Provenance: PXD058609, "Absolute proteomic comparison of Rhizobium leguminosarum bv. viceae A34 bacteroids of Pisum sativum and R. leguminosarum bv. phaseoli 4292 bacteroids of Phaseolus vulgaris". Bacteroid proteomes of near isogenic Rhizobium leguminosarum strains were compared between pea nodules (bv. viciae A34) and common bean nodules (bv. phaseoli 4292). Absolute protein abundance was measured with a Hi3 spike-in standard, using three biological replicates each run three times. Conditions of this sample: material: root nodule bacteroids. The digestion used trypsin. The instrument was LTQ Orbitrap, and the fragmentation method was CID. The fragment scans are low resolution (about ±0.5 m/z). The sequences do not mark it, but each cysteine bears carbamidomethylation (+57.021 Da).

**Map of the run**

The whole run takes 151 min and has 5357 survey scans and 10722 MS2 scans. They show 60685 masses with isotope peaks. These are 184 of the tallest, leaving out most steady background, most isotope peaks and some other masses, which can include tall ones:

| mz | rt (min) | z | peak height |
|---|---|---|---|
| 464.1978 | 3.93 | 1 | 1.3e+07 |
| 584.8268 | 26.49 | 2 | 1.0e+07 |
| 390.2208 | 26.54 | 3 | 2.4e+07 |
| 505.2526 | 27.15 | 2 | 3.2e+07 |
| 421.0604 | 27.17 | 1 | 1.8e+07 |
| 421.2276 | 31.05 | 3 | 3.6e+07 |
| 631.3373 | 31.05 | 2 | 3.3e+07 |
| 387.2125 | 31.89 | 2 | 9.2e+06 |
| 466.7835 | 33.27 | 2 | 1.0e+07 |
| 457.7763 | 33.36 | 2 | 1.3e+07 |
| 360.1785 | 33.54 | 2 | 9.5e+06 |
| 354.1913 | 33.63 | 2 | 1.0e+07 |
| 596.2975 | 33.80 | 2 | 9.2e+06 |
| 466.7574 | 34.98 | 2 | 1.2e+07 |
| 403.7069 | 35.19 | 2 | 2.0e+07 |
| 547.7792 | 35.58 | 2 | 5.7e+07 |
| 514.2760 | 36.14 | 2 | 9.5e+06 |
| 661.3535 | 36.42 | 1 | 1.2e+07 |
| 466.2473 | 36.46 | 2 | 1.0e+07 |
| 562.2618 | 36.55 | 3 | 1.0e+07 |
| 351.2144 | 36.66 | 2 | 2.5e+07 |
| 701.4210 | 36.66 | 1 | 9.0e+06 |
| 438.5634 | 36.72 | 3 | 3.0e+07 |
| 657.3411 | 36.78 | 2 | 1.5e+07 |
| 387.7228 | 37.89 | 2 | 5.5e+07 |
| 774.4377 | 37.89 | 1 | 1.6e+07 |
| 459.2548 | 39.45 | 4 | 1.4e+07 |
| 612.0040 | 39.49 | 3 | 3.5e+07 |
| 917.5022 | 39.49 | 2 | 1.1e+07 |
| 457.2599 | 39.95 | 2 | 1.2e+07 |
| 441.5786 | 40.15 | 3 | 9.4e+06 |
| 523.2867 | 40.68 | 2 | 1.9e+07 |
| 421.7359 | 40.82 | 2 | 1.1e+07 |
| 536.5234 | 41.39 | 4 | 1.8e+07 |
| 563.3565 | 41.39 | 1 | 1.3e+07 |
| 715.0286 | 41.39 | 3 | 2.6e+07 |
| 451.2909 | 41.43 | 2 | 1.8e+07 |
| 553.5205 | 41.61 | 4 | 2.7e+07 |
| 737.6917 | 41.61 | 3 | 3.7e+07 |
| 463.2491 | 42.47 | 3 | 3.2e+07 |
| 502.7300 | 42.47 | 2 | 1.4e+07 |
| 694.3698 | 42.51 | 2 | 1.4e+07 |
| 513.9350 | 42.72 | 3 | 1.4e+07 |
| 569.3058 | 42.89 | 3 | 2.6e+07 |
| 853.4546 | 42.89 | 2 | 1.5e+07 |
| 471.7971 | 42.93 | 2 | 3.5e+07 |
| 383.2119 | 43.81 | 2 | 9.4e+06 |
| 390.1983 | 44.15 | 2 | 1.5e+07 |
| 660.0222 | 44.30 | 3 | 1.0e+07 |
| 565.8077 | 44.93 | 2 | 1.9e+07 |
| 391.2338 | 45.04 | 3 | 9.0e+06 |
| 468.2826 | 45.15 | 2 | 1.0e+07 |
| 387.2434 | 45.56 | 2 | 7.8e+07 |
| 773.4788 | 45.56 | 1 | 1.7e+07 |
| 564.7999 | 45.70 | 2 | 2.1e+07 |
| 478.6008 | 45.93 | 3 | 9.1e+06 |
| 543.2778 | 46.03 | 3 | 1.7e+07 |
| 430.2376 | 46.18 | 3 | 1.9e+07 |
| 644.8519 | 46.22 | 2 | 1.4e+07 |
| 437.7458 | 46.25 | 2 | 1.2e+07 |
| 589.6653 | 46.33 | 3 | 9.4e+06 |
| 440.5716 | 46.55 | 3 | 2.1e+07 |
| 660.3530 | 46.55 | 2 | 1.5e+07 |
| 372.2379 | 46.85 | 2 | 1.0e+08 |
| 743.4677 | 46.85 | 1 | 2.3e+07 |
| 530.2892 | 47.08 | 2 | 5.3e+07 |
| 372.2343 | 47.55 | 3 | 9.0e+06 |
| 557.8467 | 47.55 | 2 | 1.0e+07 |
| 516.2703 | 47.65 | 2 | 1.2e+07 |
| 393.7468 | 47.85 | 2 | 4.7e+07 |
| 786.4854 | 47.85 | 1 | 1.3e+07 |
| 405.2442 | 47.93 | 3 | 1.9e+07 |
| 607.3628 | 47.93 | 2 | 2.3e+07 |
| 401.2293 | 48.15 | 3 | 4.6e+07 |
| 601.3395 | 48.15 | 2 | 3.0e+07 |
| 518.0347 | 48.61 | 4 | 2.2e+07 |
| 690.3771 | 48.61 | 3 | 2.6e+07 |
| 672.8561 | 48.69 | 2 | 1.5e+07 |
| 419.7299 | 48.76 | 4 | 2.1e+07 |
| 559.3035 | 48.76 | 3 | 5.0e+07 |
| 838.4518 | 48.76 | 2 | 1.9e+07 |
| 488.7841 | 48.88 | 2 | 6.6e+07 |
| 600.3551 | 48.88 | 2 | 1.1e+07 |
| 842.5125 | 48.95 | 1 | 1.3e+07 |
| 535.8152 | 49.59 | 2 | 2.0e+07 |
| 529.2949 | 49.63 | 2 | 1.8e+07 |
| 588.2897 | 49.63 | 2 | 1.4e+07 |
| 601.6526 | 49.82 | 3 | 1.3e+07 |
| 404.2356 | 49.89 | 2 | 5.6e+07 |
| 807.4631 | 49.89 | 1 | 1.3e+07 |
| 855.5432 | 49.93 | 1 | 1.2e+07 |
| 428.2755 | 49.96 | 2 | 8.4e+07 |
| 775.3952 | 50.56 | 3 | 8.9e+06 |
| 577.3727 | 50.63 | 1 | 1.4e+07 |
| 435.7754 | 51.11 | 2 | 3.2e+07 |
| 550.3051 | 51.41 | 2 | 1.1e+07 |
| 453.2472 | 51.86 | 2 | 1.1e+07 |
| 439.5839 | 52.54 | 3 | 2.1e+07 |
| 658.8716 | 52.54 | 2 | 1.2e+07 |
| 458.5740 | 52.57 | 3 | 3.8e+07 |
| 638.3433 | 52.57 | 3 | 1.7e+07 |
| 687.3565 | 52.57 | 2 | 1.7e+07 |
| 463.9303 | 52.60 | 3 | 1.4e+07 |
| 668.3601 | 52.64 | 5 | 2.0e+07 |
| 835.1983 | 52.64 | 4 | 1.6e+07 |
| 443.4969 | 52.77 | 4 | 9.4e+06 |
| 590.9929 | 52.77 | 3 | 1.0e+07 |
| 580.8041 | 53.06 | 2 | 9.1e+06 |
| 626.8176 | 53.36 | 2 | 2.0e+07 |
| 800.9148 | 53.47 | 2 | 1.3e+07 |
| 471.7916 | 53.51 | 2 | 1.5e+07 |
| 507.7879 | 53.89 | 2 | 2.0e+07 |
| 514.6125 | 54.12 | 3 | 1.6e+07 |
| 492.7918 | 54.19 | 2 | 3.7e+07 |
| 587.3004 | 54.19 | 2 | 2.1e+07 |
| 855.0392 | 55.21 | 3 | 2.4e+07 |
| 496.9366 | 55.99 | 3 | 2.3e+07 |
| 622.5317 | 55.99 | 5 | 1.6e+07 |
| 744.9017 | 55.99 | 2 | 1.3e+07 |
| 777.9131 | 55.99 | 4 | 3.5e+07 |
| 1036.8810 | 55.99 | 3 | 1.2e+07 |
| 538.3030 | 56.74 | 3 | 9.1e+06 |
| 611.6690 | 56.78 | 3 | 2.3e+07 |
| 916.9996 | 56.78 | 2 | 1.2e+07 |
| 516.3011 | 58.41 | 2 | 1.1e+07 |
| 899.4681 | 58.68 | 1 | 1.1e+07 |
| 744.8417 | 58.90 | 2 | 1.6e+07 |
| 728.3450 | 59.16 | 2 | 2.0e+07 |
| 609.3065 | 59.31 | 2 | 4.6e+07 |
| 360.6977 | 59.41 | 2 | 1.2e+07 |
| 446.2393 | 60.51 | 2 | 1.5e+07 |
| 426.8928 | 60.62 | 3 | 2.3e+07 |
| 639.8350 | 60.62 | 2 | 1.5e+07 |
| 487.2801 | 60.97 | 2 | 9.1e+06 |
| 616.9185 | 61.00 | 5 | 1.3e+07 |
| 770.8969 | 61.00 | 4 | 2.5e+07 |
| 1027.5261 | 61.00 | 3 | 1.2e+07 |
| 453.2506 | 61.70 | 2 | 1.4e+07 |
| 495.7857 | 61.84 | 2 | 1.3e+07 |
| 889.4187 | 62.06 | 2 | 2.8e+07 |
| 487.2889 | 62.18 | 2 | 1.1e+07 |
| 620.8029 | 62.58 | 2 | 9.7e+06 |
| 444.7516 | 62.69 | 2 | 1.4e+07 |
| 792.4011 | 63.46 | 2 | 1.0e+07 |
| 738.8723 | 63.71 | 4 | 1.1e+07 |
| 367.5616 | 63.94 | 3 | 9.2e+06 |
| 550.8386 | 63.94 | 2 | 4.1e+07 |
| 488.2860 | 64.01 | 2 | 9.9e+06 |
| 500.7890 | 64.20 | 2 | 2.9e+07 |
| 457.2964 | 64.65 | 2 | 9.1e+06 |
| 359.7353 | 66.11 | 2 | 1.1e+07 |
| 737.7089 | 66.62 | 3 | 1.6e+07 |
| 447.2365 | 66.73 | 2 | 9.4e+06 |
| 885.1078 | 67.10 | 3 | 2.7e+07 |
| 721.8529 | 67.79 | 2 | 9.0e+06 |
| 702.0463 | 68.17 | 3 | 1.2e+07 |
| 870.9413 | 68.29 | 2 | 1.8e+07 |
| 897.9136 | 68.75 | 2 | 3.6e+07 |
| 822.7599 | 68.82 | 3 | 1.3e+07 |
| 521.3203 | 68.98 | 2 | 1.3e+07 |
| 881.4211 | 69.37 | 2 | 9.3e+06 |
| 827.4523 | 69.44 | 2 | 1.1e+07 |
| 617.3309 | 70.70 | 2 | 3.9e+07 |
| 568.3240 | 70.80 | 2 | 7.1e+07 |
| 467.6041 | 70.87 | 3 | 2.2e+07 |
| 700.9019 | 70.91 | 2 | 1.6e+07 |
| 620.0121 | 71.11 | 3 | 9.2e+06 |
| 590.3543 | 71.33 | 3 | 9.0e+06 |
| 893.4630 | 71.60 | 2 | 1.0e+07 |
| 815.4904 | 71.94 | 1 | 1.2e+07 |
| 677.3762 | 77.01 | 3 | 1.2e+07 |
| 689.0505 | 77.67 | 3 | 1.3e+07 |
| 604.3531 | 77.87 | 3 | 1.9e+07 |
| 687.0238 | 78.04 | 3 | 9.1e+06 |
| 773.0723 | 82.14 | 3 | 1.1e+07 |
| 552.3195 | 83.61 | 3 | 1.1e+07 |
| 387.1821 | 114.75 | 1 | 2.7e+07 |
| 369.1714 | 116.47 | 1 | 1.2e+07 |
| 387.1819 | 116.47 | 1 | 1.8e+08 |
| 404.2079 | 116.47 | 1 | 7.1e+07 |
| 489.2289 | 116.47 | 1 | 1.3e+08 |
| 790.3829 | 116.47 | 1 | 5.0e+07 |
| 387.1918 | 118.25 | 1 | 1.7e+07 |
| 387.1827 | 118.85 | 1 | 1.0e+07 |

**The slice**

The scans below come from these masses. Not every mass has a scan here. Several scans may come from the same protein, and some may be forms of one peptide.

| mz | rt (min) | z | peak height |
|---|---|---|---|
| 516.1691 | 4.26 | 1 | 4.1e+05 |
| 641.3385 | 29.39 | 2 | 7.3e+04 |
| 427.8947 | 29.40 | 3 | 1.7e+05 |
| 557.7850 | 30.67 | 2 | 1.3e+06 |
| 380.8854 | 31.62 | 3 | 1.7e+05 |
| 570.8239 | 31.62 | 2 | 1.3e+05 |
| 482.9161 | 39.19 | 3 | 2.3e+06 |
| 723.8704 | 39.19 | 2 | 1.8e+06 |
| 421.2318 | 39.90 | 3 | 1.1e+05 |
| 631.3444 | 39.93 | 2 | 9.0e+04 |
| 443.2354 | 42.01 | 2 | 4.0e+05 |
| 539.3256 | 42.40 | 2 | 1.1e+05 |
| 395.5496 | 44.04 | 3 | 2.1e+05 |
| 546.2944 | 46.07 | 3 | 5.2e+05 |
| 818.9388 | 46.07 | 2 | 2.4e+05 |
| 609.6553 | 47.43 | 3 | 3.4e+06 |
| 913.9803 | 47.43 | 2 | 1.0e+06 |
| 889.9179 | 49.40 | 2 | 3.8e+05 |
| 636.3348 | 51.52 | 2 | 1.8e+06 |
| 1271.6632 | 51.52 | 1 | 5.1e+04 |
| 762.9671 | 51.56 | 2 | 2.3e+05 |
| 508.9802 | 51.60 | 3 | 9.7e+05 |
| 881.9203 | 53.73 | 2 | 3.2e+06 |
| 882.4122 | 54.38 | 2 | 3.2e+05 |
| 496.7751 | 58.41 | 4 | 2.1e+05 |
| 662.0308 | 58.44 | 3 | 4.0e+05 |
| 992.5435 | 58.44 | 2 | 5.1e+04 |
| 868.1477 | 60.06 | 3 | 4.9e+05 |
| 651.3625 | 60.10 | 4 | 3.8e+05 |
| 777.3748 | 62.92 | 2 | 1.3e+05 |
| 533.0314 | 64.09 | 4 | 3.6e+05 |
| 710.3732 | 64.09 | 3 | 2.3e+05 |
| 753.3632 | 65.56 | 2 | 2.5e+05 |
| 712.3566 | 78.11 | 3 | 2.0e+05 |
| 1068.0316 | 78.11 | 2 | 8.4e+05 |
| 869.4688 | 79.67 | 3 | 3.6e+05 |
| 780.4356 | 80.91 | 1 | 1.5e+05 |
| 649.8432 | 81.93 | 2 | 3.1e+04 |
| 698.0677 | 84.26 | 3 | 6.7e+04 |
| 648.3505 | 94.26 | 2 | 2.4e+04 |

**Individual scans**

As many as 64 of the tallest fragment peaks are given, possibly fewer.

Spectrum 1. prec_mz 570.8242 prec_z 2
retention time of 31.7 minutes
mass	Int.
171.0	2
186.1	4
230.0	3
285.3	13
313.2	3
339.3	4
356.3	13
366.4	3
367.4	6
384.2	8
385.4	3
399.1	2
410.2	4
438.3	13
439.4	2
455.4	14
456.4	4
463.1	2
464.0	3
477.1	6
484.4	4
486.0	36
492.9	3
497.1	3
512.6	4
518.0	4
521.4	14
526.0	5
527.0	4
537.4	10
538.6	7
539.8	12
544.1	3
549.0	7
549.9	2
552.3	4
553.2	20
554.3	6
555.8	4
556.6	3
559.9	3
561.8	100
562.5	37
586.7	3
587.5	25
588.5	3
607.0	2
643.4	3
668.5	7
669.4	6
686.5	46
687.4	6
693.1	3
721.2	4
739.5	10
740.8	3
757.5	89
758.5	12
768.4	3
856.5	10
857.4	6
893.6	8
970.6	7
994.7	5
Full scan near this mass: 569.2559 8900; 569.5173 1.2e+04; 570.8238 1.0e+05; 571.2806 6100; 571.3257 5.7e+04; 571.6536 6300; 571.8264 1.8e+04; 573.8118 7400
Peptide call: VANVAVTTHTK 99%
Source protein: Alpha-D-ribose 1-methylphosphonate 5-phosphate C-P lyase (HFO42_15690, A0AAJ1A8X6)
Peak labels: 587.5: y5, 686.5: y6 +V, 757.5: y7 +A, 856.5: y8 +V, 970.6: y9 +N, 486.0: y9²⁺, 521.4: y10²⁺ +A, 285.3: b3 +VAN, 384.2: b4 +V, 455.4: b5 +A, 893.6: b9, 994.7: b10 +T, 668.5: y6-H2O, 366.4: b4-H2O, 438.3: b5-NH3, 537.4: b6-NH3, 356.3: a4, 739.5: b8-NH3 or y7-H2O, 561.8: parent-H2O²⁺, 439.4: b5-NH3 iso1, 456.4: b5 iso1, 588.5: y5 iso1, 687.4: y6 iso1, 758.5: y7 iso1, 857.4: y8 iso1

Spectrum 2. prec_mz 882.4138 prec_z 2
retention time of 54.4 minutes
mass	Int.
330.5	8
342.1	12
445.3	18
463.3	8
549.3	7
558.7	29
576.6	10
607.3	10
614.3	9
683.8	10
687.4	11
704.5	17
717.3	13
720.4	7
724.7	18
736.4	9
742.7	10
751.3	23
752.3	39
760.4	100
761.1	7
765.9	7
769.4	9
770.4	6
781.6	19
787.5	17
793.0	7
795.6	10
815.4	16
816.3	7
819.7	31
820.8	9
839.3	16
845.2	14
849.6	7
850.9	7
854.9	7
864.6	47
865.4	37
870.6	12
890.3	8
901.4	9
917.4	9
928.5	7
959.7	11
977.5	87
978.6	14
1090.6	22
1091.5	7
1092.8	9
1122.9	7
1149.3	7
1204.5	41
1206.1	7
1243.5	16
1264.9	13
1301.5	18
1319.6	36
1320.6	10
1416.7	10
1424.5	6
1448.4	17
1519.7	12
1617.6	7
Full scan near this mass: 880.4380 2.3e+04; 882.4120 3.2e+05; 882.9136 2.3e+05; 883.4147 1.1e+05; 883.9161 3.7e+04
Peptide call: MLAEN[Deamidated]NLSADQIDGSGK 50%; else MLAEN[Deamidated]NLSADQLDGSGK 50%
Leucine and isoleucine cannot be told apart here.
Source protein: Dihydrolipoyllysine-residue succinyltransferase component of 2-oxoglutarate dehydrogenase complex (DLJ82_2675, A0A2Z4YH08)
Peak labels (top candidate): 463.3: y5, 576.6: y6 +I, 704.5: y7 +Q, 819.7: y8 +D, 890.3: y9 +A, 977.5: y10 +S, 1090.6: y11 +L, 1204.5: y12 +N, 1319.6: y13 +N[Deamidated], 724.7: y14²⁺ +E, 1519.7: y15 +A, 760.4: y15²⁺, 445.3: b4, 787.5: b7 +N[Deamidated]NL, 1416.7: b13, 1617.6: b16 +GSG, 687.4: y7-NH3, 769.4: b7-H2O, 928.5: b9-NH3, 1301.5: b12 or y13-H2O, 820.8: y8 iso1, 978.6: y10 iso1, 1091.5: y11 iso1, 1320.6: y13 iso1

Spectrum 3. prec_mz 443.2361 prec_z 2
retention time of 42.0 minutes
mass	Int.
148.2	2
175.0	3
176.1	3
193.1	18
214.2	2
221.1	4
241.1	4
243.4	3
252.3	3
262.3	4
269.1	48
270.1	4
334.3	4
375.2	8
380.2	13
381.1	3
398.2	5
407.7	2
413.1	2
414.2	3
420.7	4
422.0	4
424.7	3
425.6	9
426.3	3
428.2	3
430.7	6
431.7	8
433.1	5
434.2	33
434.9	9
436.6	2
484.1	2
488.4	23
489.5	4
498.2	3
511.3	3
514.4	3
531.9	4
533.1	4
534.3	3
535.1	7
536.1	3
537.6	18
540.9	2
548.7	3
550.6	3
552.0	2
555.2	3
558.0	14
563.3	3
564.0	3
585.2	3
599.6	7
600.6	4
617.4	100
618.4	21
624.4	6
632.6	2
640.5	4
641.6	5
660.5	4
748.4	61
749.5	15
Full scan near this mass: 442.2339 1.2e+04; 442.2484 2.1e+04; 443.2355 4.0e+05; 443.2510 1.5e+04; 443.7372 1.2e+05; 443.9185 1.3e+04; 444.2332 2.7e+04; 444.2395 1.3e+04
Peptide call: HMELISR 95%
Source protein: 3-hydroxyacyl-CoA dehydrogenase (A4A59_28885, A0A154IBV9)
Peak labels: 262.3: y2 +SR, 375.2: y3 +I, 488.4: y4 +L, 617.4: y5 +E, 748.4: y6 +M, 269.1: b2 +HM, 398.2: b3 +E, 511.3: b4 +L, 624.4: b5 +I, 380.2: b3-H2O, 241.1: a2, 434.2: parent-H2O²⁺, 381.1: b3-H2O iso1, 489.5: y4 iso1, 618.4: y5 iso1, 749.5: y6 iso1

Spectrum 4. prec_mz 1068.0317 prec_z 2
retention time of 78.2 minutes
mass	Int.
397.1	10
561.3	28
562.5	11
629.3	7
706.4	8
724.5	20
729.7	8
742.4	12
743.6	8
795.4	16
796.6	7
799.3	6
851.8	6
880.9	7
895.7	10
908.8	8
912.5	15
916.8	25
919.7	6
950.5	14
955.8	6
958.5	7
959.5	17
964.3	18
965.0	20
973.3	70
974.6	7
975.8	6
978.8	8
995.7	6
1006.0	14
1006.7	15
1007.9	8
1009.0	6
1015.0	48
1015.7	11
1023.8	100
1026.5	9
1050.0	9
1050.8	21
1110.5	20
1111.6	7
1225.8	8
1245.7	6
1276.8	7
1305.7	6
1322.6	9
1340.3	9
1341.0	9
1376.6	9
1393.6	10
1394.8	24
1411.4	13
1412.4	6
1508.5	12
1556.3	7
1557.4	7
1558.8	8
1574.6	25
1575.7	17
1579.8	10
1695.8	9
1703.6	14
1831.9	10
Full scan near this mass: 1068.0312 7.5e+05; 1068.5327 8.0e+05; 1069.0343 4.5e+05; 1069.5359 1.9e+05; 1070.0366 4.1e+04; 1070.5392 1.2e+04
Peptide call: LANAADADGLLDEAAYKELTA 99%
Source protein: Glycine cleavage system H protein (gcvH, A0A4R0BR04)
Peak labels: 561.3: y5, 724.5: y6 +Y, 795.4: y7 +A, 1110.5: y10 +DEA, 1508.5: y14, 1579.8: y15 +A, 742.4: b8, 799.3: b9 +G, 912.5: b10 +L, 1574.6: b16, 851.8: b17²⁺ +K, 1831.9: b18 +E, 973.3: b19²⁺ +L, 1023.8: b20²⁺ +T, 1376.6: y13-NH3, 1322.6: b14-H2O, 1015.0: b20-H2O²⁺ or b20-NH3²⁺, 1393.6: y13 or b15-H2O, 796.6: y7 iso1, 1111.6: y10 iso1, 1575.7: b16 iso1

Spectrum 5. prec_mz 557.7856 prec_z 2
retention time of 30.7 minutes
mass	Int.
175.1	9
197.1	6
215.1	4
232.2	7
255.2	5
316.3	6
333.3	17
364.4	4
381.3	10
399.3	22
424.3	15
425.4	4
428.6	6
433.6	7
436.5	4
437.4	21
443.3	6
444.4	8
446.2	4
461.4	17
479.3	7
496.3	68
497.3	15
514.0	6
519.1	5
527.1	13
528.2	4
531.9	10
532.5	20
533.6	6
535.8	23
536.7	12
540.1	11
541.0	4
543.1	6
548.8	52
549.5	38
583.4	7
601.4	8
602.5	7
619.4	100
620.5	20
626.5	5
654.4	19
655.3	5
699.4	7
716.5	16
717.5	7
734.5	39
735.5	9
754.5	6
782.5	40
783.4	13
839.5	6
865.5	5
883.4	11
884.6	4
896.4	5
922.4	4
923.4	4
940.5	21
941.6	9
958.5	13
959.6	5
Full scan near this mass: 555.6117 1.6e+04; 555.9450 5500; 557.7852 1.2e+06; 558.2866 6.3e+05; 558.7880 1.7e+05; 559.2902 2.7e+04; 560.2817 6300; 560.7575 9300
Peptide call: [Gln->pyro-Glu]-QIRDSAQTGR 99%
Source protein: Uncharacterized protein (GGE66_006772, A0A7W6YVE9)
Peak labels: 175.1: y1 +R, 232.2: y2 +G, 333.3: y3 +T, 461.4: y4 +Q, 619.4: y6 +SA, 734.5: y7 +D, 381.3: b3 +[Gln->pyro-Glu]-QIR, 496.3: b4 +D, 583.4: b5 +S, 654.4: b6 +A, 782.5: b7 +Q, 883.4: b8 +T, 940.5: b9 +G, 316.3: y3-NH3, 443.3: y4-H2O, 444.4: y4-NH3, 601.4: y6-H2O, 716.5: y7-H2O, 364.4: b3-NH3, 479.3: b4-NH3, 865.5: b8-H2O, 922.4: b9-H2O, 923.4: b9-NH3, 197.1: a2, 754.5: a7, 548.8: parent-H2O²⁺, 497.3: b4 iso1, 620.5: y6 iso1, 655.3: b6 iso1, 735.5: y7 iso1, 783.4: b7 iso1, 884.6: b8 iso1, 941.6: b9 iso1

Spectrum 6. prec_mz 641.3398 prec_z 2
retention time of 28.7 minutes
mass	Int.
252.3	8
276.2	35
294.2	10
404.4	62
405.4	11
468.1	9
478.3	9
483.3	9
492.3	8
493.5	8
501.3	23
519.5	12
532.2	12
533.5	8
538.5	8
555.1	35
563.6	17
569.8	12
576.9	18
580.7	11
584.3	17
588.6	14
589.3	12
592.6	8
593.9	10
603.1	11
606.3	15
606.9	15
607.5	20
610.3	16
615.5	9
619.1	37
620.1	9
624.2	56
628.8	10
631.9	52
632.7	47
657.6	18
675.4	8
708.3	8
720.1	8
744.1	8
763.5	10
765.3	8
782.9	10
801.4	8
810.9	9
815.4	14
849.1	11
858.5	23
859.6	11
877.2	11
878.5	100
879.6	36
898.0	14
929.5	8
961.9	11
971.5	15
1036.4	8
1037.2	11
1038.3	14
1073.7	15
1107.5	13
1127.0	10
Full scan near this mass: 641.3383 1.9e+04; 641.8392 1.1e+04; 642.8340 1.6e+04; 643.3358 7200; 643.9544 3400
Peptide call: GVHIAERDTQR 90%
Source protein: Homospermidine synthase (A4U53_05315, A0A179BGB9)
Peak labels: 404.4: y3 +TQR, 519.5: y4 +D, 675.4: y5 +R, 563.6: y9²⁺, 294.2: b3 +GVH, 478.3: b5 +IA, 607.5: b6 +E, 763.5: b7 +R, 878.5: b8 +D, 1107.5: b10 +TQ, 501.3: y4-H2O, 276.2: b3-H2O, 589.3: b6-H2O, 631.9: parent-H2O²⁺, 405.4: y3 iso1, 879.6: b8 iso1

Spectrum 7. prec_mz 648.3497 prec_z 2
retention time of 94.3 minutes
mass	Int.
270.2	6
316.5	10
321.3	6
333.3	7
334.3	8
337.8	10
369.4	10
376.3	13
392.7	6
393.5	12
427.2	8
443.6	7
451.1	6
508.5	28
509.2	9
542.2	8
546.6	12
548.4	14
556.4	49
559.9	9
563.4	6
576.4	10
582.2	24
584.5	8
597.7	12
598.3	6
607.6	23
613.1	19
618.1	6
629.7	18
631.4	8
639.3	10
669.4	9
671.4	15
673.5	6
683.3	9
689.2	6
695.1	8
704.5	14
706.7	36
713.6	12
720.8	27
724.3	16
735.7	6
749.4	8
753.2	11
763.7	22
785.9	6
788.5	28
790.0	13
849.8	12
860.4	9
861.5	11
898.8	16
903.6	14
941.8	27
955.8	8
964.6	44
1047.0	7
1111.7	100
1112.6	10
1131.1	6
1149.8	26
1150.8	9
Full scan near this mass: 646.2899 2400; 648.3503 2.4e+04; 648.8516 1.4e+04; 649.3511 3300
Peptide call: ALFDELVDFVK 99%
Source protein: Nitrilotriacetate monooxygenase (A4A59_03695, A0A154ICL0)
Peak labels: 393.5: y3 +FVK, 508.5: y4 +D, 607.6: y5 +V, 849.8: y7 +EL, 964.6: y8 +D, 1111.7: y9 +F, 556.4: y9²⁺, 613.1: y10²⁺ +L, 576.4: b5, 788.5: b7 +LV, 903.6: b8 +D, 1149.8: b10 +FV, 671.4: b6-H2O, 1112.6: y9 iso1, 1150.8: b10 iso1

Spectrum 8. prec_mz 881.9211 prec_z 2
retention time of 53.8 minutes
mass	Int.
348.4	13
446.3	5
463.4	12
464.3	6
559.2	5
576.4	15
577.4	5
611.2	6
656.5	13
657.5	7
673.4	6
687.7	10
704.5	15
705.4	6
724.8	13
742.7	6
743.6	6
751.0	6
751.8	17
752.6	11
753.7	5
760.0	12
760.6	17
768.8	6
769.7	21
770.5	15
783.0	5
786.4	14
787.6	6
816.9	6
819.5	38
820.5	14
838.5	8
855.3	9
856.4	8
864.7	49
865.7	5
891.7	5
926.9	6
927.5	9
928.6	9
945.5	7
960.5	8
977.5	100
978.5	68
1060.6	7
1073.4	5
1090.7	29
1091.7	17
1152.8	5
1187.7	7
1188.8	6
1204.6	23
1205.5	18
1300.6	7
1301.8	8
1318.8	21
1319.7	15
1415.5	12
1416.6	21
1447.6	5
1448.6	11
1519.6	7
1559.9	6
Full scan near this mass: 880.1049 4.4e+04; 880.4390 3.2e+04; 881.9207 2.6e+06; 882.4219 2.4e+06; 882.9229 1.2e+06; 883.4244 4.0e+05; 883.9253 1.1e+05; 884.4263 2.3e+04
Peptide call: MLAENNLSADQIDGSGK 50%; else MLAENNLSADQLDGSGK 50%
Leucine and isoleucine cannot be told apart here.
Source protein: Dihydrolipoyllysine-residue succinyltransferase component of 2-oxoglutarate dehydrogenase complex (DLJ82_2675, A0A2Z4YH08)
Peak labels (top candidate): 348.4: y4, 463.4: y5 +D, 576.4: y6 +I, 704.5: y7 +Q, 819.5: y8 +D, 977.5: y10 +SA, 1090.7: y11 +L, 1204.6: y12 +N, 1318.8: y13 +N, 1447.6: y14 +E, 760.0: y15²⁺ +A, 559.2: b5, 673.4: b6 +N, 786.4: b7 +L, 1559.9: b15, 446.3: y5-NH3, 960.5: y10-NH3, 1301.8: y13-NH3, 656.5: b6-NH3, 927.5: b9-NH3, 577.4: y6 iso1, 657.5: b6-NH3 iso1, 705.4: y7 iso1, 787.6: b7 iso1, 820.5: y8 iso1, 978.5: y10 iso1, 1091.7: y11 iso1, 1205.5: y12 iso1, 1319.7: y13 iso1

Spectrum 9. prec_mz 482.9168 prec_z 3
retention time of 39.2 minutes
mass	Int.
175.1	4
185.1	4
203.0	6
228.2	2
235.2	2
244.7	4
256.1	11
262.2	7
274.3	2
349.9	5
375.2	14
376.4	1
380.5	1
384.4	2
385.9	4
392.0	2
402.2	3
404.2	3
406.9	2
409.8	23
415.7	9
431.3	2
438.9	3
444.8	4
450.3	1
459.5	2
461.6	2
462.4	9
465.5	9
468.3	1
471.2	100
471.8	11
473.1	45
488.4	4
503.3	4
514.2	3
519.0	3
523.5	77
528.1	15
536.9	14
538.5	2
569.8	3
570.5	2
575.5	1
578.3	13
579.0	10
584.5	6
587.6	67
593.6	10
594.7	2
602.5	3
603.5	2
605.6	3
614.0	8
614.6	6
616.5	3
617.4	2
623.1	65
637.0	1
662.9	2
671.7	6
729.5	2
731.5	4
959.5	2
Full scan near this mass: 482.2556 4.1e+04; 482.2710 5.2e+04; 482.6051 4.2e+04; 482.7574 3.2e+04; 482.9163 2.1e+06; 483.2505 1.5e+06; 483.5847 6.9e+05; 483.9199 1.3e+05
Peptide call: DSAQTGRGGELLSR 99%
Source protein: Uncharacterized protein (GGE66_006772, A0A7W6YVE9)
Peak labels: 262.2: y2 +SR, 375.2: y3 +L, 488.4: y4 +L, 244.7: y4²⁺, 731.5: y7 +GGE, 473.1: y9²⁺ +GR, 523.5: y10²⁺ +T, 587.6: y11²⁺ +Q, 623.1: y12²⁺ +A, 203.0: b2 +DS, 274.3: b3 +A, 402.2: b4 +Q, 503.3: b5 +T, 536.9: b11²⁺, 593.6: b12²⁺ +L, 578.3: y11-H2O²⁺, 409.8: y12-H2O³⁺, 185.1: b2-H2O, 256.1: b3-H2O, 415.7: b9²⁺ or y12³⁺, 471.2: b10-H2O²⁺ or y4-NH3, 528.1: b11-H2O²⁺ or b11-NH3²⁺, 376.4: y3 iso1

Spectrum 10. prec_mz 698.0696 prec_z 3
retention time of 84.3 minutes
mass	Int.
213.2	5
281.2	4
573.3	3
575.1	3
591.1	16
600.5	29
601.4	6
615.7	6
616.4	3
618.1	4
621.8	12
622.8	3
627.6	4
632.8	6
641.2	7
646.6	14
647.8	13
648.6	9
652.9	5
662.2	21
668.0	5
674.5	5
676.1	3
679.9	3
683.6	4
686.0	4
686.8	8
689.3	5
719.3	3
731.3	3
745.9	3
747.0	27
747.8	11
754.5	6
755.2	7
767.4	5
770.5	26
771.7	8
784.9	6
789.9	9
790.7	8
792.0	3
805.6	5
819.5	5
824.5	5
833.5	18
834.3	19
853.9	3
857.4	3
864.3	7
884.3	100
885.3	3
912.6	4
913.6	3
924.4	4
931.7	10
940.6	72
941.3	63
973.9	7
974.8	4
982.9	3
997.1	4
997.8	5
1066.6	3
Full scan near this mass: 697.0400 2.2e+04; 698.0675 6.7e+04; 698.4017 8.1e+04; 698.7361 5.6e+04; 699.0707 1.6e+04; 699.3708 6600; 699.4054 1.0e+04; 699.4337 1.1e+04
Peptide call: VLITSADVLHSWAVPSLGVK 99%
Source protein: Cytochrome c oxidase subunit 2 (PHAVU_009G252600g, V7B3C0, Phaseolus vulgaris)
Peak labels: 600.5: y6, 770.5: y8 +AV, 591.1: y11²⁺ +HSW, 754.5: y14²⁺ +DVL, 789.9: y15²⁺ +A, 833.5: y16²⁺ +S, 884.3: y17²⁺ +T, 940.6: y18²⁺ +I, 997.1: y19²⁺ +L, 213.2: b2 +VL, 912.6: b9, 662.2: b12²⁺ +HSW, 747.0: b14²⁺ +AV, 931.7: y18-H2O²⁺, 601.4: y6 iso1, 771.7: y8 iso1, 913.6: b9 iso1

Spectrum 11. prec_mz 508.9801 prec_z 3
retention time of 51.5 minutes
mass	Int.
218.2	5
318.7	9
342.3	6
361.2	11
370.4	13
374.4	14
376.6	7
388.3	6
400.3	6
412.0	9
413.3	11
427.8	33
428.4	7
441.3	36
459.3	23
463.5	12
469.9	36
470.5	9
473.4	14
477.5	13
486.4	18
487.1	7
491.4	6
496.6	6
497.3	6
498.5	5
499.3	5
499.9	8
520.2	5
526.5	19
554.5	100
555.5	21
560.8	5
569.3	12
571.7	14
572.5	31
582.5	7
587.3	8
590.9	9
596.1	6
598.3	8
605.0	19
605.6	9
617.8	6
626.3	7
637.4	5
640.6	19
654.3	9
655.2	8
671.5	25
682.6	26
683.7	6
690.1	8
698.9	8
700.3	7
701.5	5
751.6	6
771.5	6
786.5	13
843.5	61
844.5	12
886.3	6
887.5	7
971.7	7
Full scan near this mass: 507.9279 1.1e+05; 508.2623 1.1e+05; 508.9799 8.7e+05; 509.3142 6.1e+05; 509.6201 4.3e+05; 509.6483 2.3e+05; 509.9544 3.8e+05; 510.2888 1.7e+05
Peptide call: RGQVLKGDVIAAVAK 99%
Source protein: Dihydrolipoyllysine-residue succinyltransferase component of 2-oxoglutarate dehydrogenase complex (DLJ82_2675, A0A2Z4YH08)
Peak labels: 218.2: y2 +AK, 388.3: y4 +AV, 459.3: y5 +A, 572.5: y6 +I, 671.5: y7 +V, 786.5: y8 +D, 843.5: y9 +G, 971.7: y10 +K, 486.4: y10²⁺, 342.3: b3 +RGQ, 441.3: b4 +V, 554.5: b5 +L, 682.6: b6 +K, 427.8: b8²⁺ +GD, 569.3: b11²⁺ +VIA, 605.0: b12²⁺ +A, 690.1: b14²⁺ +VA, 361.2: b7-H2O²⁺, 318.7: b9³⁺ or y10-H2O³⁺, 370.4: b7²⁺ or y4-H2O, 413.3: a4 or y9-H2O²⁺, 477.5: b9²⁺ or y10-H2O²⁺, 555.5: b5 iso1, 683.7: b6 iso1, 844.5: y9 iso1

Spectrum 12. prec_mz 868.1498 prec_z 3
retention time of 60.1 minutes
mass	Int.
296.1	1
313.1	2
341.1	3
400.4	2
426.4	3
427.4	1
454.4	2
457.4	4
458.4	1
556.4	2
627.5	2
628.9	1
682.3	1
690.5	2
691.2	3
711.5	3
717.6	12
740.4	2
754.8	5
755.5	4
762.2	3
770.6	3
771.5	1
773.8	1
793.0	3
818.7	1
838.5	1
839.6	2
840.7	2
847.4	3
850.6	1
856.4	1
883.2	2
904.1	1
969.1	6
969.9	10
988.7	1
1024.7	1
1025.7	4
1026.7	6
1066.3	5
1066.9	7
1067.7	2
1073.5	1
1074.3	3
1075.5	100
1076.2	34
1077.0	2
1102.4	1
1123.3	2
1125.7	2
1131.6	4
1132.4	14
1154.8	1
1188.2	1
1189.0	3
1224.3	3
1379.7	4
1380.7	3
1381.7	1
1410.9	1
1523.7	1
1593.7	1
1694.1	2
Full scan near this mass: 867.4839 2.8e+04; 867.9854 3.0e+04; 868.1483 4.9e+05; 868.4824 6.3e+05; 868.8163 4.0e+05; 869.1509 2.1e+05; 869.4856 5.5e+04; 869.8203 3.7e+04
Peptide call: GGIIIPDTAKEKPQEGEVIAVGPGAR 99%
Source protein: Co-chaperonin GroES (cpn10-2, Q9L692)
Peak labels: 400.4: y4, 457.4: y5 +G, 627.5: y7 +AV, 740.4: y8 +I, 839.6: y9 +V, 1025.7: y11 +GE, 1379.7: y14 +PQE, 969.1: y19²⁺, 1026.7: y20²⁺ +D, 1075.5: y21²⁺ +P, 1131.6: y22²⁺ +I, 341.1: b4, 454.4: b5 +I, 1066.3: y21-H2O²⁺, 426.4: a5, 458.4: y5 iso1, 1380.7: y14 iso1

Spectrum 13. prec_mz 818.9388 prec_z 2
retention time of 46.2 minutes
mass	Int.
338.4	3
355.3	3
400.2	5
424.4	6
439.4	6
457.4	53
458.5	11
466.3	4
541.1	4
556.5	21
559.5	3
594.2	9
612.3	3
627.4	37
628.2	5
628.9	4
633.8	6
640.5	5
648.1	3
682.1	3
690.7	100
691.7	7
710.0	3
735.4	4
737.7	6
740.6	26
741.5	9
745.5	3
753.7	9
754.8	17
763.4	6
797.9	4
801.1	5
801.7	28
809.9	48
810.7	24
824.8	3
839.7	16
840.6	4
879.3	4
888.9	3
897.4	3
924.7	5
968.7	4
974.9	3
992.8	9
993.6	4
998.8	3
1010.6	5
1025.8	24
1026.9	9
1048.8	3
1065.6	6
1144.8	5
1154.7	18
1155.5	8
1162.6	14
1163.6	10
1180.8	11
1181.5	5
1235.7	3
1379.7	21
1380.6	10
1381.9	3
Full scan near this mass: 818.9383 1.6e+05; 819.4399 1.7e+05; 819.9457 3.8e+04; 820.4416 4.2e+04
Against scan 12, the neutral mass is about 965.56 Da lighter. Shared peaks include scan 12's y4, y5, y7, y8, y9, y11 and y14.
Peptide call: EKPQEGEVIAVGPGAR 99%
Source protein: Co-chaperonin GroES (cpn10-2, Q9L692)
Peak labels: 400.2: y4, 457.4: y5 +G, 556.5: y6 +V, 627.4: y7 +A, 740.6: y8 +I, 839.7: y9 +V, 968.7: y10 +E, 1025.8: y11 +G, 1154.7: y12 +E, 1379.7: y14 +PQ, 690.7: y14²⁺, 754.8: y15²⁺ +K, 355.3: b3 +EKP, 612.3: b5 +QE, 897.4: b8 +GEV, 1010.6: b9 +I, 1180.8: b11 +AV, 439.4: y5-H2O, 338.4: b3-NH3, 466.3: b4-NH3, 594.2: b5-H2O, 992.8: b9-H2O, 1162.6: b11-H2O, 809.9: parent-H2O²⁺, 458.5: y5 iso1, 628.2: y7 iso1, 741.5: y8 iso1, 840.6: y9 iso1, 1026.9: y11 iso1, 1155.5: y12 iso1, 1163.6: b11-H2O iso1, 1380.6: y14 iso1

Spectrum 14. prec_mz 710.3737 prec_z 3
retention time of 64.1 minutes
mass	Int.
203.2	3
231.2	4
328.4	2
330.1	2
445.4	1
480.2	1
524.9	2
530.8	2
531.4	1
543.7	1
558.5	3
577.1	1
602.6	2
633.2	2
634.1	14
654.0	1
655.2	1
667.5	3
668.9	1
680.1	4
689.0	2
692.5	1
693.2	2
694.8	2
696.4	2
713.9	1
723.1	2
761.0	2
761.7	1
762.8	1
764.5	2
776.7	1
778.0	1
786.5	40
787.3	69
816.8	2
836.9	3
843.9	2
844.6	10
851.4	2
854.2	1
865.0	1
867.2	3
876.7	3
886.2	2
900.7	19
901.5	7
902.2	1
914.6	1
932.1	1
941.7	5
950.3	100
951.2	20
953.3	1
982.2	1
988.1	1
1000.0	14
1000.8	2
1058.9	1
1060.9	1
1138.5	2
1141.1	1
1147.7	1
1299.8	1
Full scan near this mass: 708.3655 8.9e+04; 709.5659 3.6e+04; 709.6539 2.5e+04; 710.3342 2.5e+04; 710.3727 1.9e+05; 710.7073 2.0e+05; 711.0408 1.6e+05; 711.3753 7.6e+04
Peptide call: MVVIDPREEPSDMEILKK 99%
Source protein: Homospermidine synthase (A4U53_05315, A0A179BGB9)
Peak labels: 876.7: y7, 530.8: y9²⁺ +PS, 786.5: y13²⁺, 524.9: y13³⁺, 900.7: y15²⁺ +ID, 950.3: y16²⁺ +V, 634.1: y16³⁺, 1000.0: y17²⁺ +V, 231.2: b2 +MV, 330.1: b3 +V, 558.5: b5 +ID, 203.2: a2

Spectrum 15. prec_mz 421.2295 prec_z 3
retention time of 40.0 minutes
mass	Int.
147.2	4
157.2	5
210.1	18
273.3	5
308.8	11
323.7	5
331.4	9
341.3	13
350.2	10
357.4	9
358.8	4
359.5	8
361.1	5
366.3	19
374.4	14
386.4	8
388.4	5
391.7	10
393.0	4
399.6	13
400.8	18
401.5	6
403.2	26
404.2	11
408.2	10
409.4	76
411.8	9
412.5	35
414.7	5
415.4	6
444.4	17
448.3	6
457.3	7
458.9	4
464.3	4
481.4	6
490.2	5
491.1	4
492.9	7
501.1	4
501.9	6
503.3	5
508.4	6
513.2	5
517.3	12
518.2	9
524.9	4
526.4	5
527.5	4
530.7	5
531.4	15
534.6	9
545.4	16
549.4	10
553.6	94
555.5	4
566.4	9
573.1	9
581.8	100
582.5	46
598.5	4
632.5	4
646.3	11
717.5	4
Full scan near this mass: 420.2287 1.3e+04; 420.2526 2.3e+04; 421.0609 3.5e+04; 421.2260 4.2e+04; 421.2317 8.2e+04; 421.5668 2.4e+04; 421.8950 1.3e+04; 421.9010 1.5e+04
Peptide call: VGGSTEVEVKEK 90%
Source protein: Chaperonin GroEL (groEL, P34939) (or a close relative)
Peak labels: 147.2: y1 +K, 503.3: y4 +VKE, 632.5: y5 +E, 366.3: y6²⁺ +V, 481.4: y8²⁺ +TE, 524.9: y9²⁺ +S, 553.6: y10²⁺ +G, 581.8: y11²⁺ +G, 157.2: b2 +VG, 531.4: b6, 549.4: b11-H2O²⁺

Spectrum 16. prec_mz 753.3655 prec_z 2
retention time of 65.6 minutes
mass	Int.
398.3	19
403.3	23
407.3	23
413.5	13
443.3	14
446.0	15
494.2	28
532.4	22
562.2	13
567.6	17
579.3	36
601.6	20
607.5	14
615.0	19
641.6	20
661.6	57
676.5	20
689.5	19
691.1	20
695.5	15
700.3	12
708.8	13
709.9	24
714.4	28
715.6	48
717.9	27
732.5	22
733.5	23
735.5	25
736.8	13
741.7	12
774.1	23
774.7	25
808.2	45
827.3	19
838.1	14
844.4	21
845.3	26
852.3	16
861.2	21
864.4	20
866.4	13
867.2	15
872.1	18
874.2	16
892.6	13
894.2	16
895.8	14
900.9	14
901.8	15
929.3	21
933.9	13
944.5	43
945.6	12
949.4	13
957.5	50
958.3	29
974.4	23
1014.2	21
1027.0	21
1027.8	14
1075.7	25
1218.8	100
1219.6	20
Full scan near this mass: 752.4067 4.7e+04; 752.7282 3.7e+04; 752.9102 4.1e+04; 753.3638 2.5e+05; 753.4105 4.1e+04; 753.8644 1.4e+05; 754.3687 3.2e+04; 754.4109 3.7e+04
Peptide call: ESDVMGIIEAQGEK 90%
Source protein: Co-chaperonin GroES (cpn10-2, Q9L692)
Peak labels: 532.4: y5, 661.6: y6 +E, 944.5: y9 +GII, 1075.7: y10 +M, 562.2: b5, 732.5: b7 +GI, 845.3: b8 +I, 974.4: b9 +E, 714.4: b7-H2O, 403.3: a4, 945.6: y9 iso1

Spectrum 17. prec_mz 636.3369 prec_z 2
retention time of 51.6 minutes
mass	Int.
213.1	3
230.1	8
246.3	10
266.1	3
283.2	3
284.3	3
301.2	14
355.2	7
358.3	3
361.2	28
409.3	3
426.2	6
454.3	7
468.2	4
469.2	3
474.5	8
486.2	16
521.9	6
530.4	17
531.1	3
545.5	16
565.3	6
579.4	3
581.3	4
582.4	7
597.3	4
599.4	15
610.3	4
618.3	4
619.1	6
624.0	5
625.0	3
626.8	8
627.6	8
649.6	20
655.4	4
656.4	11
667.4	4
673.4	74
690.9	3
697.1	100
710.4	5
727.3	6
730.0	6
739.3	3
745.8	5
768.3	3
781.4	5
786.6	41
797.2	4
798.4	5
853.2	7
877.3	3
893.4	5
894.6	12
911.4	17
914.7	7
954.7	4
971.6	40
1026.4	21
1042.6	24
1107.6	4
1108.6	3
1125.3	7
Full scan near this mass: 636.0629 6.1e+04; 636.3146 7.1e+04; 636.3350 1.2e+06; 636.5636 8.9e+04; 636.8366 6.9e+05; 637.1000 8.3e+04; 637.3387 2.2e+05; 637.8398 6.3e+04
Peptide call: NDAGQIQALDVK 99%
Source protein: Co-chaperonin GroES (cpn10-2, Q9L692)
Peak labels: 246.3: y2 +VK, 361.2: y3 +D, 474.5: y4 +L, 545.5: y5 +A, 673.4: y6 +Q, 786.6: y7 +I, 914.7: y8 +Q, 971.6: y9 +G, 1042.6: y10 +A, 521.9: y10²⁺, 230.1: b2 +ND, 301.2: b3 +A, 358.3: b4 +G, 486.2: b5 +Q, 599.4: b6 +I, 727.3: b7 +Q, 798.4: b8 +A, 911.4: b9 +L, 1026.4: b10 +D, 655.4: y6-H2O, 656.4: y6-NH3, 213.1: b2-NH3, 283.2: b3-H2O, 284.3: b3-NH3, 468.2: b5-H2O, 581.3: b6-H2O, 582.4: b6-NH3, 710.4: b7-NH3, 781.4: b8-NH3, 893.4: b9-H2O, 894.6: b9-NH3, 1107.6: b11-H2O, 627.6: parent-H2O²⁺

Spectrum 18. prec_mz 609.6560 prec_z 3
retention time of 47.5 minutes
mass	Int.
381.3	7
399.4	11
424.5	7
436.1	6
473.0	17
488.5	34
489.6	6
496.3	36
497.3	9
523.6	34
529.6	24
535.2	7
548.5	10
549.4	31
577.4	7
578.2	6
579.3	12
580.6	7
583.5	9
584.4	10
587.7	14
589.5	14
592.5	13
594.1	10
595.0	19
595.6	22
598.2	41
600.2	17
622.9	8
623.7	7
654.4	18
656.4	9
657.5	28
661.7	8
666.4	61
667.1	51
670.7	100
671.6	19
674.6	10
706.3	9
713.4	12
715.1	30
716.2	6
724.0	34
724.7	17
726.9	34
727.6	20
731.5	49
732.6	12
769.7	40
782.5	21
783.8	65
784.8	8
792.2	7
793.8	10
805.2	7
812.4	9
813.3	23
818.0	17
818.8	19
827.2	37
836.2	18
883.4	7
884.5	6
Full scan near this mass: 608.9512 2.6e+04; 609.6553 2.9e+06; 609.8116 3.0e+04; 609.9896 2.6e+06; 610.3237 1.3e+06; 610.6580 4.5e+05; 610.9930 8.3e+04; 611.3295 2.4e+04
Compared with scan 5, the neutral mass is about 712.39 Da heavier. Shared peaks include scan 5's b3, b4, b5, b6, b7 and b8.
Peptide call: [Gln->pyro-Glu]-QIRDSAQTGRGGELLSR 99%
Source protein: Uncharacterized protein (GGE66_006772, A0A7W6YVE9)
Peak labels: 488.5: y4, 674.6: y6 +GE, 731.5: y7 +G, 473.0: y9²⁺ +GR, 523.6: y10²⁺ +T, 587.7: y11²⁺ +Q, 622.9: y12²⁺ +A, 666.4: y13²⁺ +S, 724.0: y14²⁺ +D, 535.2: y15³⁺ +R, 381.3: b3 +[Gln->pyro-Glu]-QIR, 496.3: b4 +D, 583.5: b5 +S, 654.4: b6 +A, 782.5: b7 +Q, 883.4: b8 +T, 577.4: b11²⁺ +GRG, 670.7: b13²⁺ +GE, 726.9: b14²⁺ +L, 783.8: b15²⁺ +L, 827.2: b16²⁺ +S, 489.6: y4 iso1, 497.3: b4 iso1, 732.6: y7 iso1

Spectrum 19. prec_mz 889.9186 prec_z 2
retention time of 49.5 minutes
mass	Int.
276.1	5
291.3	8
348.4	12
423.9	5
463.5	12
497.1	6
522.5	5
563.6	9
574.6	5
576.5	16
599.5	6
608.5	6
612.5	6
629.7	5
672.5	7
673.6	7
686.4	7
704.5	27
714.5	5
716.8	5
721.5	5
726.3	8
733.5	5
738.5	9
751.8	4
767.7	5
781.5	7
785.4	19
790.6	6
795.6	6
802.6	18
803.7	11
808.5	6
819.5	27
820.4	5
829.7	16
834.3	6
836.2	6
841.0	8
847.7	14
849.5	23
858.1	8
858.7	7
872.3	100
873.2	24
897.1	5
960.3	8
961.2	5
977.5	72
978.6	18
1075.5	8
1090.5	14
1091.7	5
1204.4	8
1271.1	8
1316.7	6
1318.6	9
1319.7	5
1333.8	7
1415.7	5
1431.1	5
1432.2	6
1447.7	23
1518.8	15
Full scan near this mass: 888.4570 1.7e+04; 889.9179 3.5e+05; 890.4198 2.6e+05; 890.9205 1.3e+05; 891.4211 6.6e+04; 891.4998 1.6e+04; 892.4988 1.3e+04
Peptide call: M[Oxidation]LAENNLSADQIDGSGK 50%; else M[Oxidation]LAENNLSADQLDGSGK 50%
Leucine and isoleucine cannot be told apart here.
Source protein: Dihydrolipoyllysine-residue succinyltransferase component of 2-oxoglutarate dehydrogenase complex (DLJ82_2675, A0A2Z4YH08)
Peak labels (top candidate): 291.3: y3 +SGK, 348.4: y4 +G, 463.5: y5 +D, 576.5: y6 +I, 704.5: y7 +Q, 819.5: y8 +D, 977.5: y10 +SA, 1090.5: y11 +L, 1204.4: y12 +N, 1318.6: y13 +N, 1447.7: y14 +E, 1518.8: y15 +A, 802.6: b7, 1075.5: b10 +SAD, 1316.7: b12 +QI, 686.4: y7-H2O, 672.5: b6-NH3, 785.4: b7-NH3, 872.3: b8-NH3 or y9-H2O, 803.7: b7 iso1, 820.4: y8 iso1, 978.6: y10 iso1, 1319.7: y13 iso1

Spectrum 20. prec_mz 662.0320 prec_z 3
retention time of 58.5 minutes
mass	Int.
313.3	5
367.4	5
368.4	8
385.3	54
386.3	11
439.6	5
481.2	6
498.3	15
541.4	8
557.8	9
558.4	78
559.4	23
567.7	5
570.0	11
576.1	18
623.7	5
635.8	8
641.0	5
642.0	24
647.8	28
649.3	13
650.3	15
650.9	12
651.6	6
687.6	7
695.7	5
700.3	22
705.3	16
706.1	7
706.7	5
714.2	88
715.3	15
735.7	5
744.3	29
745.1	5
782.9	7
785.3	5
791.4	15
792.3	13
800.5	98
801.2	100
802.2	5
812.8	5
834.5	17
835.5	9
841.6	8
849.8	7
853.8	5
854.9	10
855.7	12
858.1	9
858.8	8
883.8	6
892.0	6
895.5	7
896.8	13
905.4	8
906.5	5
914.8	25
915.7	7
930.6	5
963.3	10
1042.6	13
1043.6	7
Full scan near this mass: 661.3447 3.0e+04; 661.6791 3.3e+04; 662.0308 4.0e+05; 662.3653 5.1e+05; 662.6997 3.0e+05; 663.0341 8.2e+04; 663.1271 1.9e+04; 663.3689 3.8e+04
Peptide call: RLDIPAGTAVRFEPGQTR 99%
Source protein: Urease subunit beta (ureB, B5ZMP3)
Peak labels: 558.4: y5, 834.5: y7 +FE, 744.3: y14²⁺, 800.5: y15²⁺ +I, 858.1: y16²⁺ +D, 914.8: y17²⁺ +L, 385.3: b3 +RLD, 498.3: b4 +I, 895.5: b9, 576.1: b11²⁺ +VR, 714.2: b13²⁺ +FE, 854.9: b16²⁺ +PGQ, 367.4: b3-H2O, 649.3: b12²⁺ or b6-NH3, 791.4: b15²⁺ or y15-H2O²⁺, 905.4: b17²⁺ or y17-H2O²⁺, 386.3: b3 iso1, 559.4: y5 iso1, 835.5: y7 iso1

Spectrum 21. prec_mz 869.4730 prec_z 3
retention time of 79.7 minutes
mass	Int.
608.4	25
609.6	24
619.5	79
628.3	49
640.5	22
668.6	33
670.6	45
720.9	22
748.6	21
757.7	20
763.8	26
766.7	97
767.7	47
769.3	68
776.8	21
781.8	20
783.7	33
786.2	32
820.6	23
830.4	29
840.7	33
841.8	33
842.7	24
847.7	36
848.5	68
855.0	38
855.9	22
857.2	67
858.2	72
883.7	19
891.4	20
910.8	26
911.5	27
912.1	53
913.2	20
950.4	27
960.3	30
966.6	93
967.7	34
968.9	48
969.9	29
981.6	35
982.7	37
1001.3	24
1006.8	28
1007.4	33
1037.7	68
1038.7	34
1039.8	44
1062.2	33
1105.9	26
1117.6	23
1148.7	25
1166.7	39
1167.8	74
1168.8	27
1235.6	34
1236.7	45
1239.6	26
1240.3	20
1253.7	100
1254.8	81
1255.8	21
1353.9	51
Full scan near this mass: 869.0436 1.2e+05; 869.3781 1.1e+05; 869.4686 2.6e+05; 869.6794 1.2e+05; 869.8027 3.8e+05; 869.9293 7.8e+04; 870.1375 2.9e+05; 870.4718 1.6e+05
Peptide call: ATEIRVPTLGESVSEATVGTWFKK 99%
Source protein: Dihydrolipoyllysine-residue succinyltransferase component of 2-oxoglutarate dehydrogenase complex (DLJ82_2675, A0A2Z4YH08)
Peak labels: 608.4: y4, 766.7: y6 +GT, 966.6: y8 +TV, 1037.7: y9 +A, 1166.7: y10 +E, 1253.7: y11 +S, 968.9: y18²⁺, 670.6: b6, 981.6: b9 +PTL, 1167.8: b11 +GE, 628.3: b12²⁺ +S, 1353.9: b13 +V, 748.6: y6-H2O, 1148.7: y10-H2O, 960.3: y18-H2O²⁺, 767.7: y6 iso1, 967.7: y8 iso1, 1168.8: b11 iso1

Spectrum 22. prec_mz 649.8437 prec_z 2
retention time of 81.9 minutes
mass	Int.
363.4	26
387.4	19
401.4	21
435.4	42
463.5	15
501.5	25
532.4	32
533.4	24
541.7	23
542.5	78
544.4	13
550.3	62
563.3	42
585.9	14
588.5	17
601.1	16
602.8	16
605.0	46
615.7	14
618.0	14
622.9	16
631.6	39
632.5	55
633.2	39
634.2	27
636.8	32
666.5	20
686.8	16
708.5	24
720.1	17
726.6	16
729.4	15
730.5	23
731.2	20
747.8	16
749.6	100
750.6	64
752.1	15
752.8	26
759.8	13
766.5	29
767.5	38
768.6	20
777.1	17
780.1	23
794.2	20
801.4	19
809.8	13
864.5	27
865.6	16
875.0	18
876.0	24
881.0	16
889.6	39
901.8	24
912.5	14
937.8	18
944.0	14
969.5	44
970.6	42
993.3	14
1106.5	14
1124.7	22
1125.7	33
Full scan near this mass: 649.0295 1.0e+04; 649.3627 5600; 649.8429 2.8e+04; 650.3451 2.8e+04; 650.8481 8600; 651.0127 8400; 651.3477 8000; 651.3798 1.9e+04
Peptide call: DTLGYVSQFLR 99%
Source protein: Phosphonate C-P lyase system protein PhnL (DLJ82_3156, A0A2Z4YH24)
Peak labels: 435.4: y3 +FLR, 563.3: y4 +Q, 749.6: y6 +VS, 912.5: y7 +Y, 969.5: y8 +G, 387.4: b4, 550.3: b5 +Y, 864.5: b8 +VSQ, 1124.7: b10 +FL, 865.6: b8 iso1

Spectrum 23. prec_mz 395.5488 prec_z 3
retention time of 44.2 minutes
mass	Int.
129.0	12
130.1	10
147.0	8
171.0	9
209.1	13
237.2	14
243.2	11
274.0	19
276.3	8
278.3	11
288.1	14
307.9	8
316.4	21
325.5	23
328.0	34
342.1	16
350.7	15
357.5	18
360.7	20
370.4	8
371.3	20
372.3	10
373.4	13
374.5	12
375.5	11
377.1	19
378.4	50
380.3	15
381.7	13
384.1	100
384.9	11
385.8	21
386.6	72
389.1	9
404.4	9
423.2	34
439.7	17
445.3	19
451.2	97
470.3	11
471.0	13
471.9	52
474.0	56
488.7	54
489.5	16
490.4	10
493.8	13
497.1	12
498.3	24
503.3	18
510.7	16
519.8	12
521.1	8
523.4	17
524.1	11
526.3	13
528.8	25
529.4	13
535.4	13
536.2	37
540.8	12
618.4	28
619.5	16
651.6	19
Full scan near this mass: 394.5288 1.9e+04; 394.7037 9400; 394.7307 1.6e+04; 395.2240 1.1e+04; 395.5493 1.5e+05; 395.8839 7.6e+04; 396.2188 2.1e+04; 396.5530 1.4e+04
Peptide call: NKYKDIFEK 99%
Source protein: Dihydrolipoyllysine-residue succinyltransferase component of 2-oxoglutarate dehydrogenase complex (DLJ82_2675, A0A2Z4YH08)
Peak labels: 147.0: y1 +K, 276.3: y2 +E, 423.2: y3 +F, 471.9: y7²⁺, 243.2: b2 +NK, 325.5: b5²⁺ +YKD, 519.8: b8²⁺ +IFE, 378.4: a3, 536.2: y4 or y8²⁺

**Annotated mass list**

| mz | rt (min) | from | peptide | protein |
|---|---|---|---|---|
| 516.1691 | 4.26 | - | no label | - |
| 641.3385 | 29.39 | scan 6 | GVHIAERDTQR | Homospermidine synthase (A0A179BGB9) |
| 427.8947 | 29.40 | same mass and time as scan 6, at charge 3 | GVHIAERDTQR | Homospermidine synthase (A0A179BGB9) |
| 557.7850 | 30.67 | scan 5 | [Gln->pyro-Glu]-QIRDSAQTGR | Uncharacterized protein (A0A7W6YVE9) |
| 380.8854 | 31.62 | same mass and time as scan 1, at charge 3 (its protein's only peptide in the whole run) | VANVAVTTHTK | Alpha-D-ribose 1-methylphosphonate 5-phosphate C-P lyase (A0AAJ1A8X6) (rests on one peptide) |
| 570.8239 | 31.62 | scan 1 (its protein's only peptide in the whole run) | VANVAVTTHTK | Alpha-D-ribose 1-methylphosphonate 5-phosphate C-P lyase (A0AAJ1A8X6) (rests on one peptide) |
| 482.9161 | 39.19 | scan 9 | DSAQTGRGGELLSR | Uncharacterized protein (A0A7W6YVE9) |
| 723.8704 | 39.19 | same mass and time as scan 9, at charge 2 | DSAQTGRGGELLSR | Uncharacterized protein (A0A7W6YVE9) |
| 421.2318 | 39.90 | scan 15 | VGGSTEVEVKEK | groEL (or a close relative) |
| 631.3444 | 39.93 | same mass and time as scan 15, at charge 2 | VGGSTEVEVKEK | groEL (or a close relative) |
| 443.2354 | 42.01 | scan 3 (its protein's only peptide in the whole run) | HMELISR | 3-hydroxyacyl-CoA dehydrogenase (A0A154IBV9) (rests on one peptide) |
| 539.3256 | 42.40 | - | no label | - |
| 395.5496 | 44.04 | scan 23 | NKYKDIFEK | Dihydrolipoyllysine-residue succinyltransferase component of 2-oxoglutarate dehydrogenase complex (A0A2Z4YH08) |
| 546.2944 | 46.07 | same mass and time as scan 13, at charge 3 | EKPQEGEVIAVGPGAR | cpn10-2 |
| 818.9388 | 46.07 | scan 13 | EKPQEGEVIAVGPGAR | cpn10-2 |
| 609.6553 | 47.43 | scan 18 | [Gln->pyro-Glu]-QIRDSAQTGRGGELLSR | Uncharacterized protein (A0A7W6YVE9) |
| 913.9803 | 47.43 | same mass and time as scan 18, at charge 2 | [Gln->pyro-Glu]-QIRDSAQTGRGGELLSR | Uncharacterized protein (A0A7W6YVE9) |
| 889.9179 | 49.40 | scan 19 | M[Oxidation]LAENNLSADQIDGSGK (I or L uncertain) | Dihydrolipoyllysine-residue succinyltransferase component of 2-oxoglutarate dehydrogenase complex (A0A2Z4YH08) |
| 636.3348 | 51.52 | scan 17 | NDAGQIQALDVK | cpn10-2 |
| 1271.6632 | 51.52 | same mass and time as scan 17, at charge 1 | NDAGQIQALDVK | cpn10-2 |
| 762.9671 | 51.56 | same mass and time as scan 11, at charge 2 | RGQVLKGDVIAAVAK | Dihydrolipoyllysine-residue succinyltransferase component of 2-oxoglutarate dehydrogenase complex (A0A2Z4YH08) |
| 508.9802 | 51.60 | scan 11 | RGQVLKGDVIAAVAK | Dihydrolipoyllysine-residue succinyltransferase component of 2-oxoglutarate dehydrogenase complex (A0A2Z4YH08) |
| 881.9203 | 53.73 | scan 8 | MLAENNLSADQIDGSGK (I or L uncertain) | Dihydrolipoyllysine-residue succinyltransferase component of 2-oxoglutarate dehydrogenase complex (A0A2Z4YH08) |
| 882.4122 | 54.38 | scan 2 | MLAEN[Deamidated]NLSADQIDGSGK (I or L uncertain) | Dihydrolipoyllysine-residue succinyltransferase component of 2-oxoglutarate dehydrogenase complex (A0A2Z4YH08) |
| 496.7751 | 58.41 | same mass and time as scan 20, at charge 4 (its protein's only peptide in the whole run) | RLDIPAGTAVRFEPGQTR | ureB (rests on one peptide) |
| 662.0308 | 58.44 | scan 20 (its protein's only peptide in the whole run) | RLDIPAGTAVRFEPGQTR | ureB (rests on one peptide) |
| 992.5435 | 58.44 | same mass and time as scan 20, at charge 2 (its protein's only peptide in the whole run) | RLDIPAGTAVRFEPGQTR | ureB (rests on one peptide) |
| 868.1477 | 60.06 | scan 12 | GGIIIPDTAKEKPQEGEVIAVGPGAR | cpn10-2 |
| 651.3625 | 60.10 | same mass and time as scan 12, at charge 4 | GGIIIPDTAKEKPQEGEVIAVGPGAR | cpn10-2 |
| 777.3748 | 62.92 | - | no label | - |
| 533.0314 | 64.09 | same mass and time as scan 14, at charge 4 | MVVIDPREEPSDMEILKK | Homospermidine synthase (A0A179BGB9) |
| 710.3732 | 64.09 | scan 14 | MVVIDPREEPSDMEILKK | Homospermidine synthase (A0A179BGB9) |
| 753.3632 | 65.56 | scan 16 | ESDVMGIIEAQGEK | cpn10-2 |
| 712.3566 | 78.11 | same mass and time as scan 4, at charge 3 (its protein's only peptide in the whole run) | LANAADADGLLDEAAYKELTA | gcvH (rests on one peptide) |
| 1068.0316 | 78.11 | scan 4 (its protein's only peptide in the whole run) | LANAADADGLLDEAAYKELTA | gcvH (rests on one peptide) |
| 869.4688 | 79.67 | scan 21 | ATEIRVPTLGESVSEATVGTWFKK | Dihydrolipoyllysine-residue succinyltransferase component of 2-oxoglutarate dehydrogenase complex (A0A2Z4YH08) |
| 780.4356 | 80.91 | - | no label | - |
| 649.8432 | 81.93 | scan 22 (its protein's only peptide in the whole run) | DTLGYVSQFLR | Phosphonate C-P lyase system protein PhnL (A0A2Z4YH24) (rests on one peptide) |
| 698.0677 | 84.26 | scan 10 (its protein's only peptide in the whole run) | VLITSADVLHSWAVPSLGVK | Cytochrome c oxidase subunit 2 (V7B3C0) (rests on one peptide) |
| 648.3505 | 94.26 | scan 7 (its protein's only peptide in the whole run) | ALFDELVDFVK | Nitrilotriacetate monooxygenase (A0A154ICL0) (rests on one peptide) |

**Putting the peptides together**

- Scans 2, 8, 11, 19, 21 and 23: 4 peptides of Dihydrolipoyllysine-residue succinyltransferase component of 2-oxoglutarate dehydrogenase complex (DLJ82_2675, A0A2Z4YH08). These scans cover residues 2-25, 133-164 and 234-242 of its 421 residues.
- Scans 5, 9 and 18: 3 peptides of Uncharacterized protein (GGE66_006772, A0A7W6YVE9). These scans cover residues 33-49 of its 109 residues.
- Scans 6 and 14: 2 peptides of Homospermidine synthase (A4U53_05315, A0A179BGB9). These scans cover residues 43-60 and 211-221 of its 483 residues.
- Scans 12, 13, 16 and 17: 4 peptides of Co-chaperonin GroES (cpn10-2, Q9L692). These scans cover residues 23-60 and 87-100 of its 104 residues.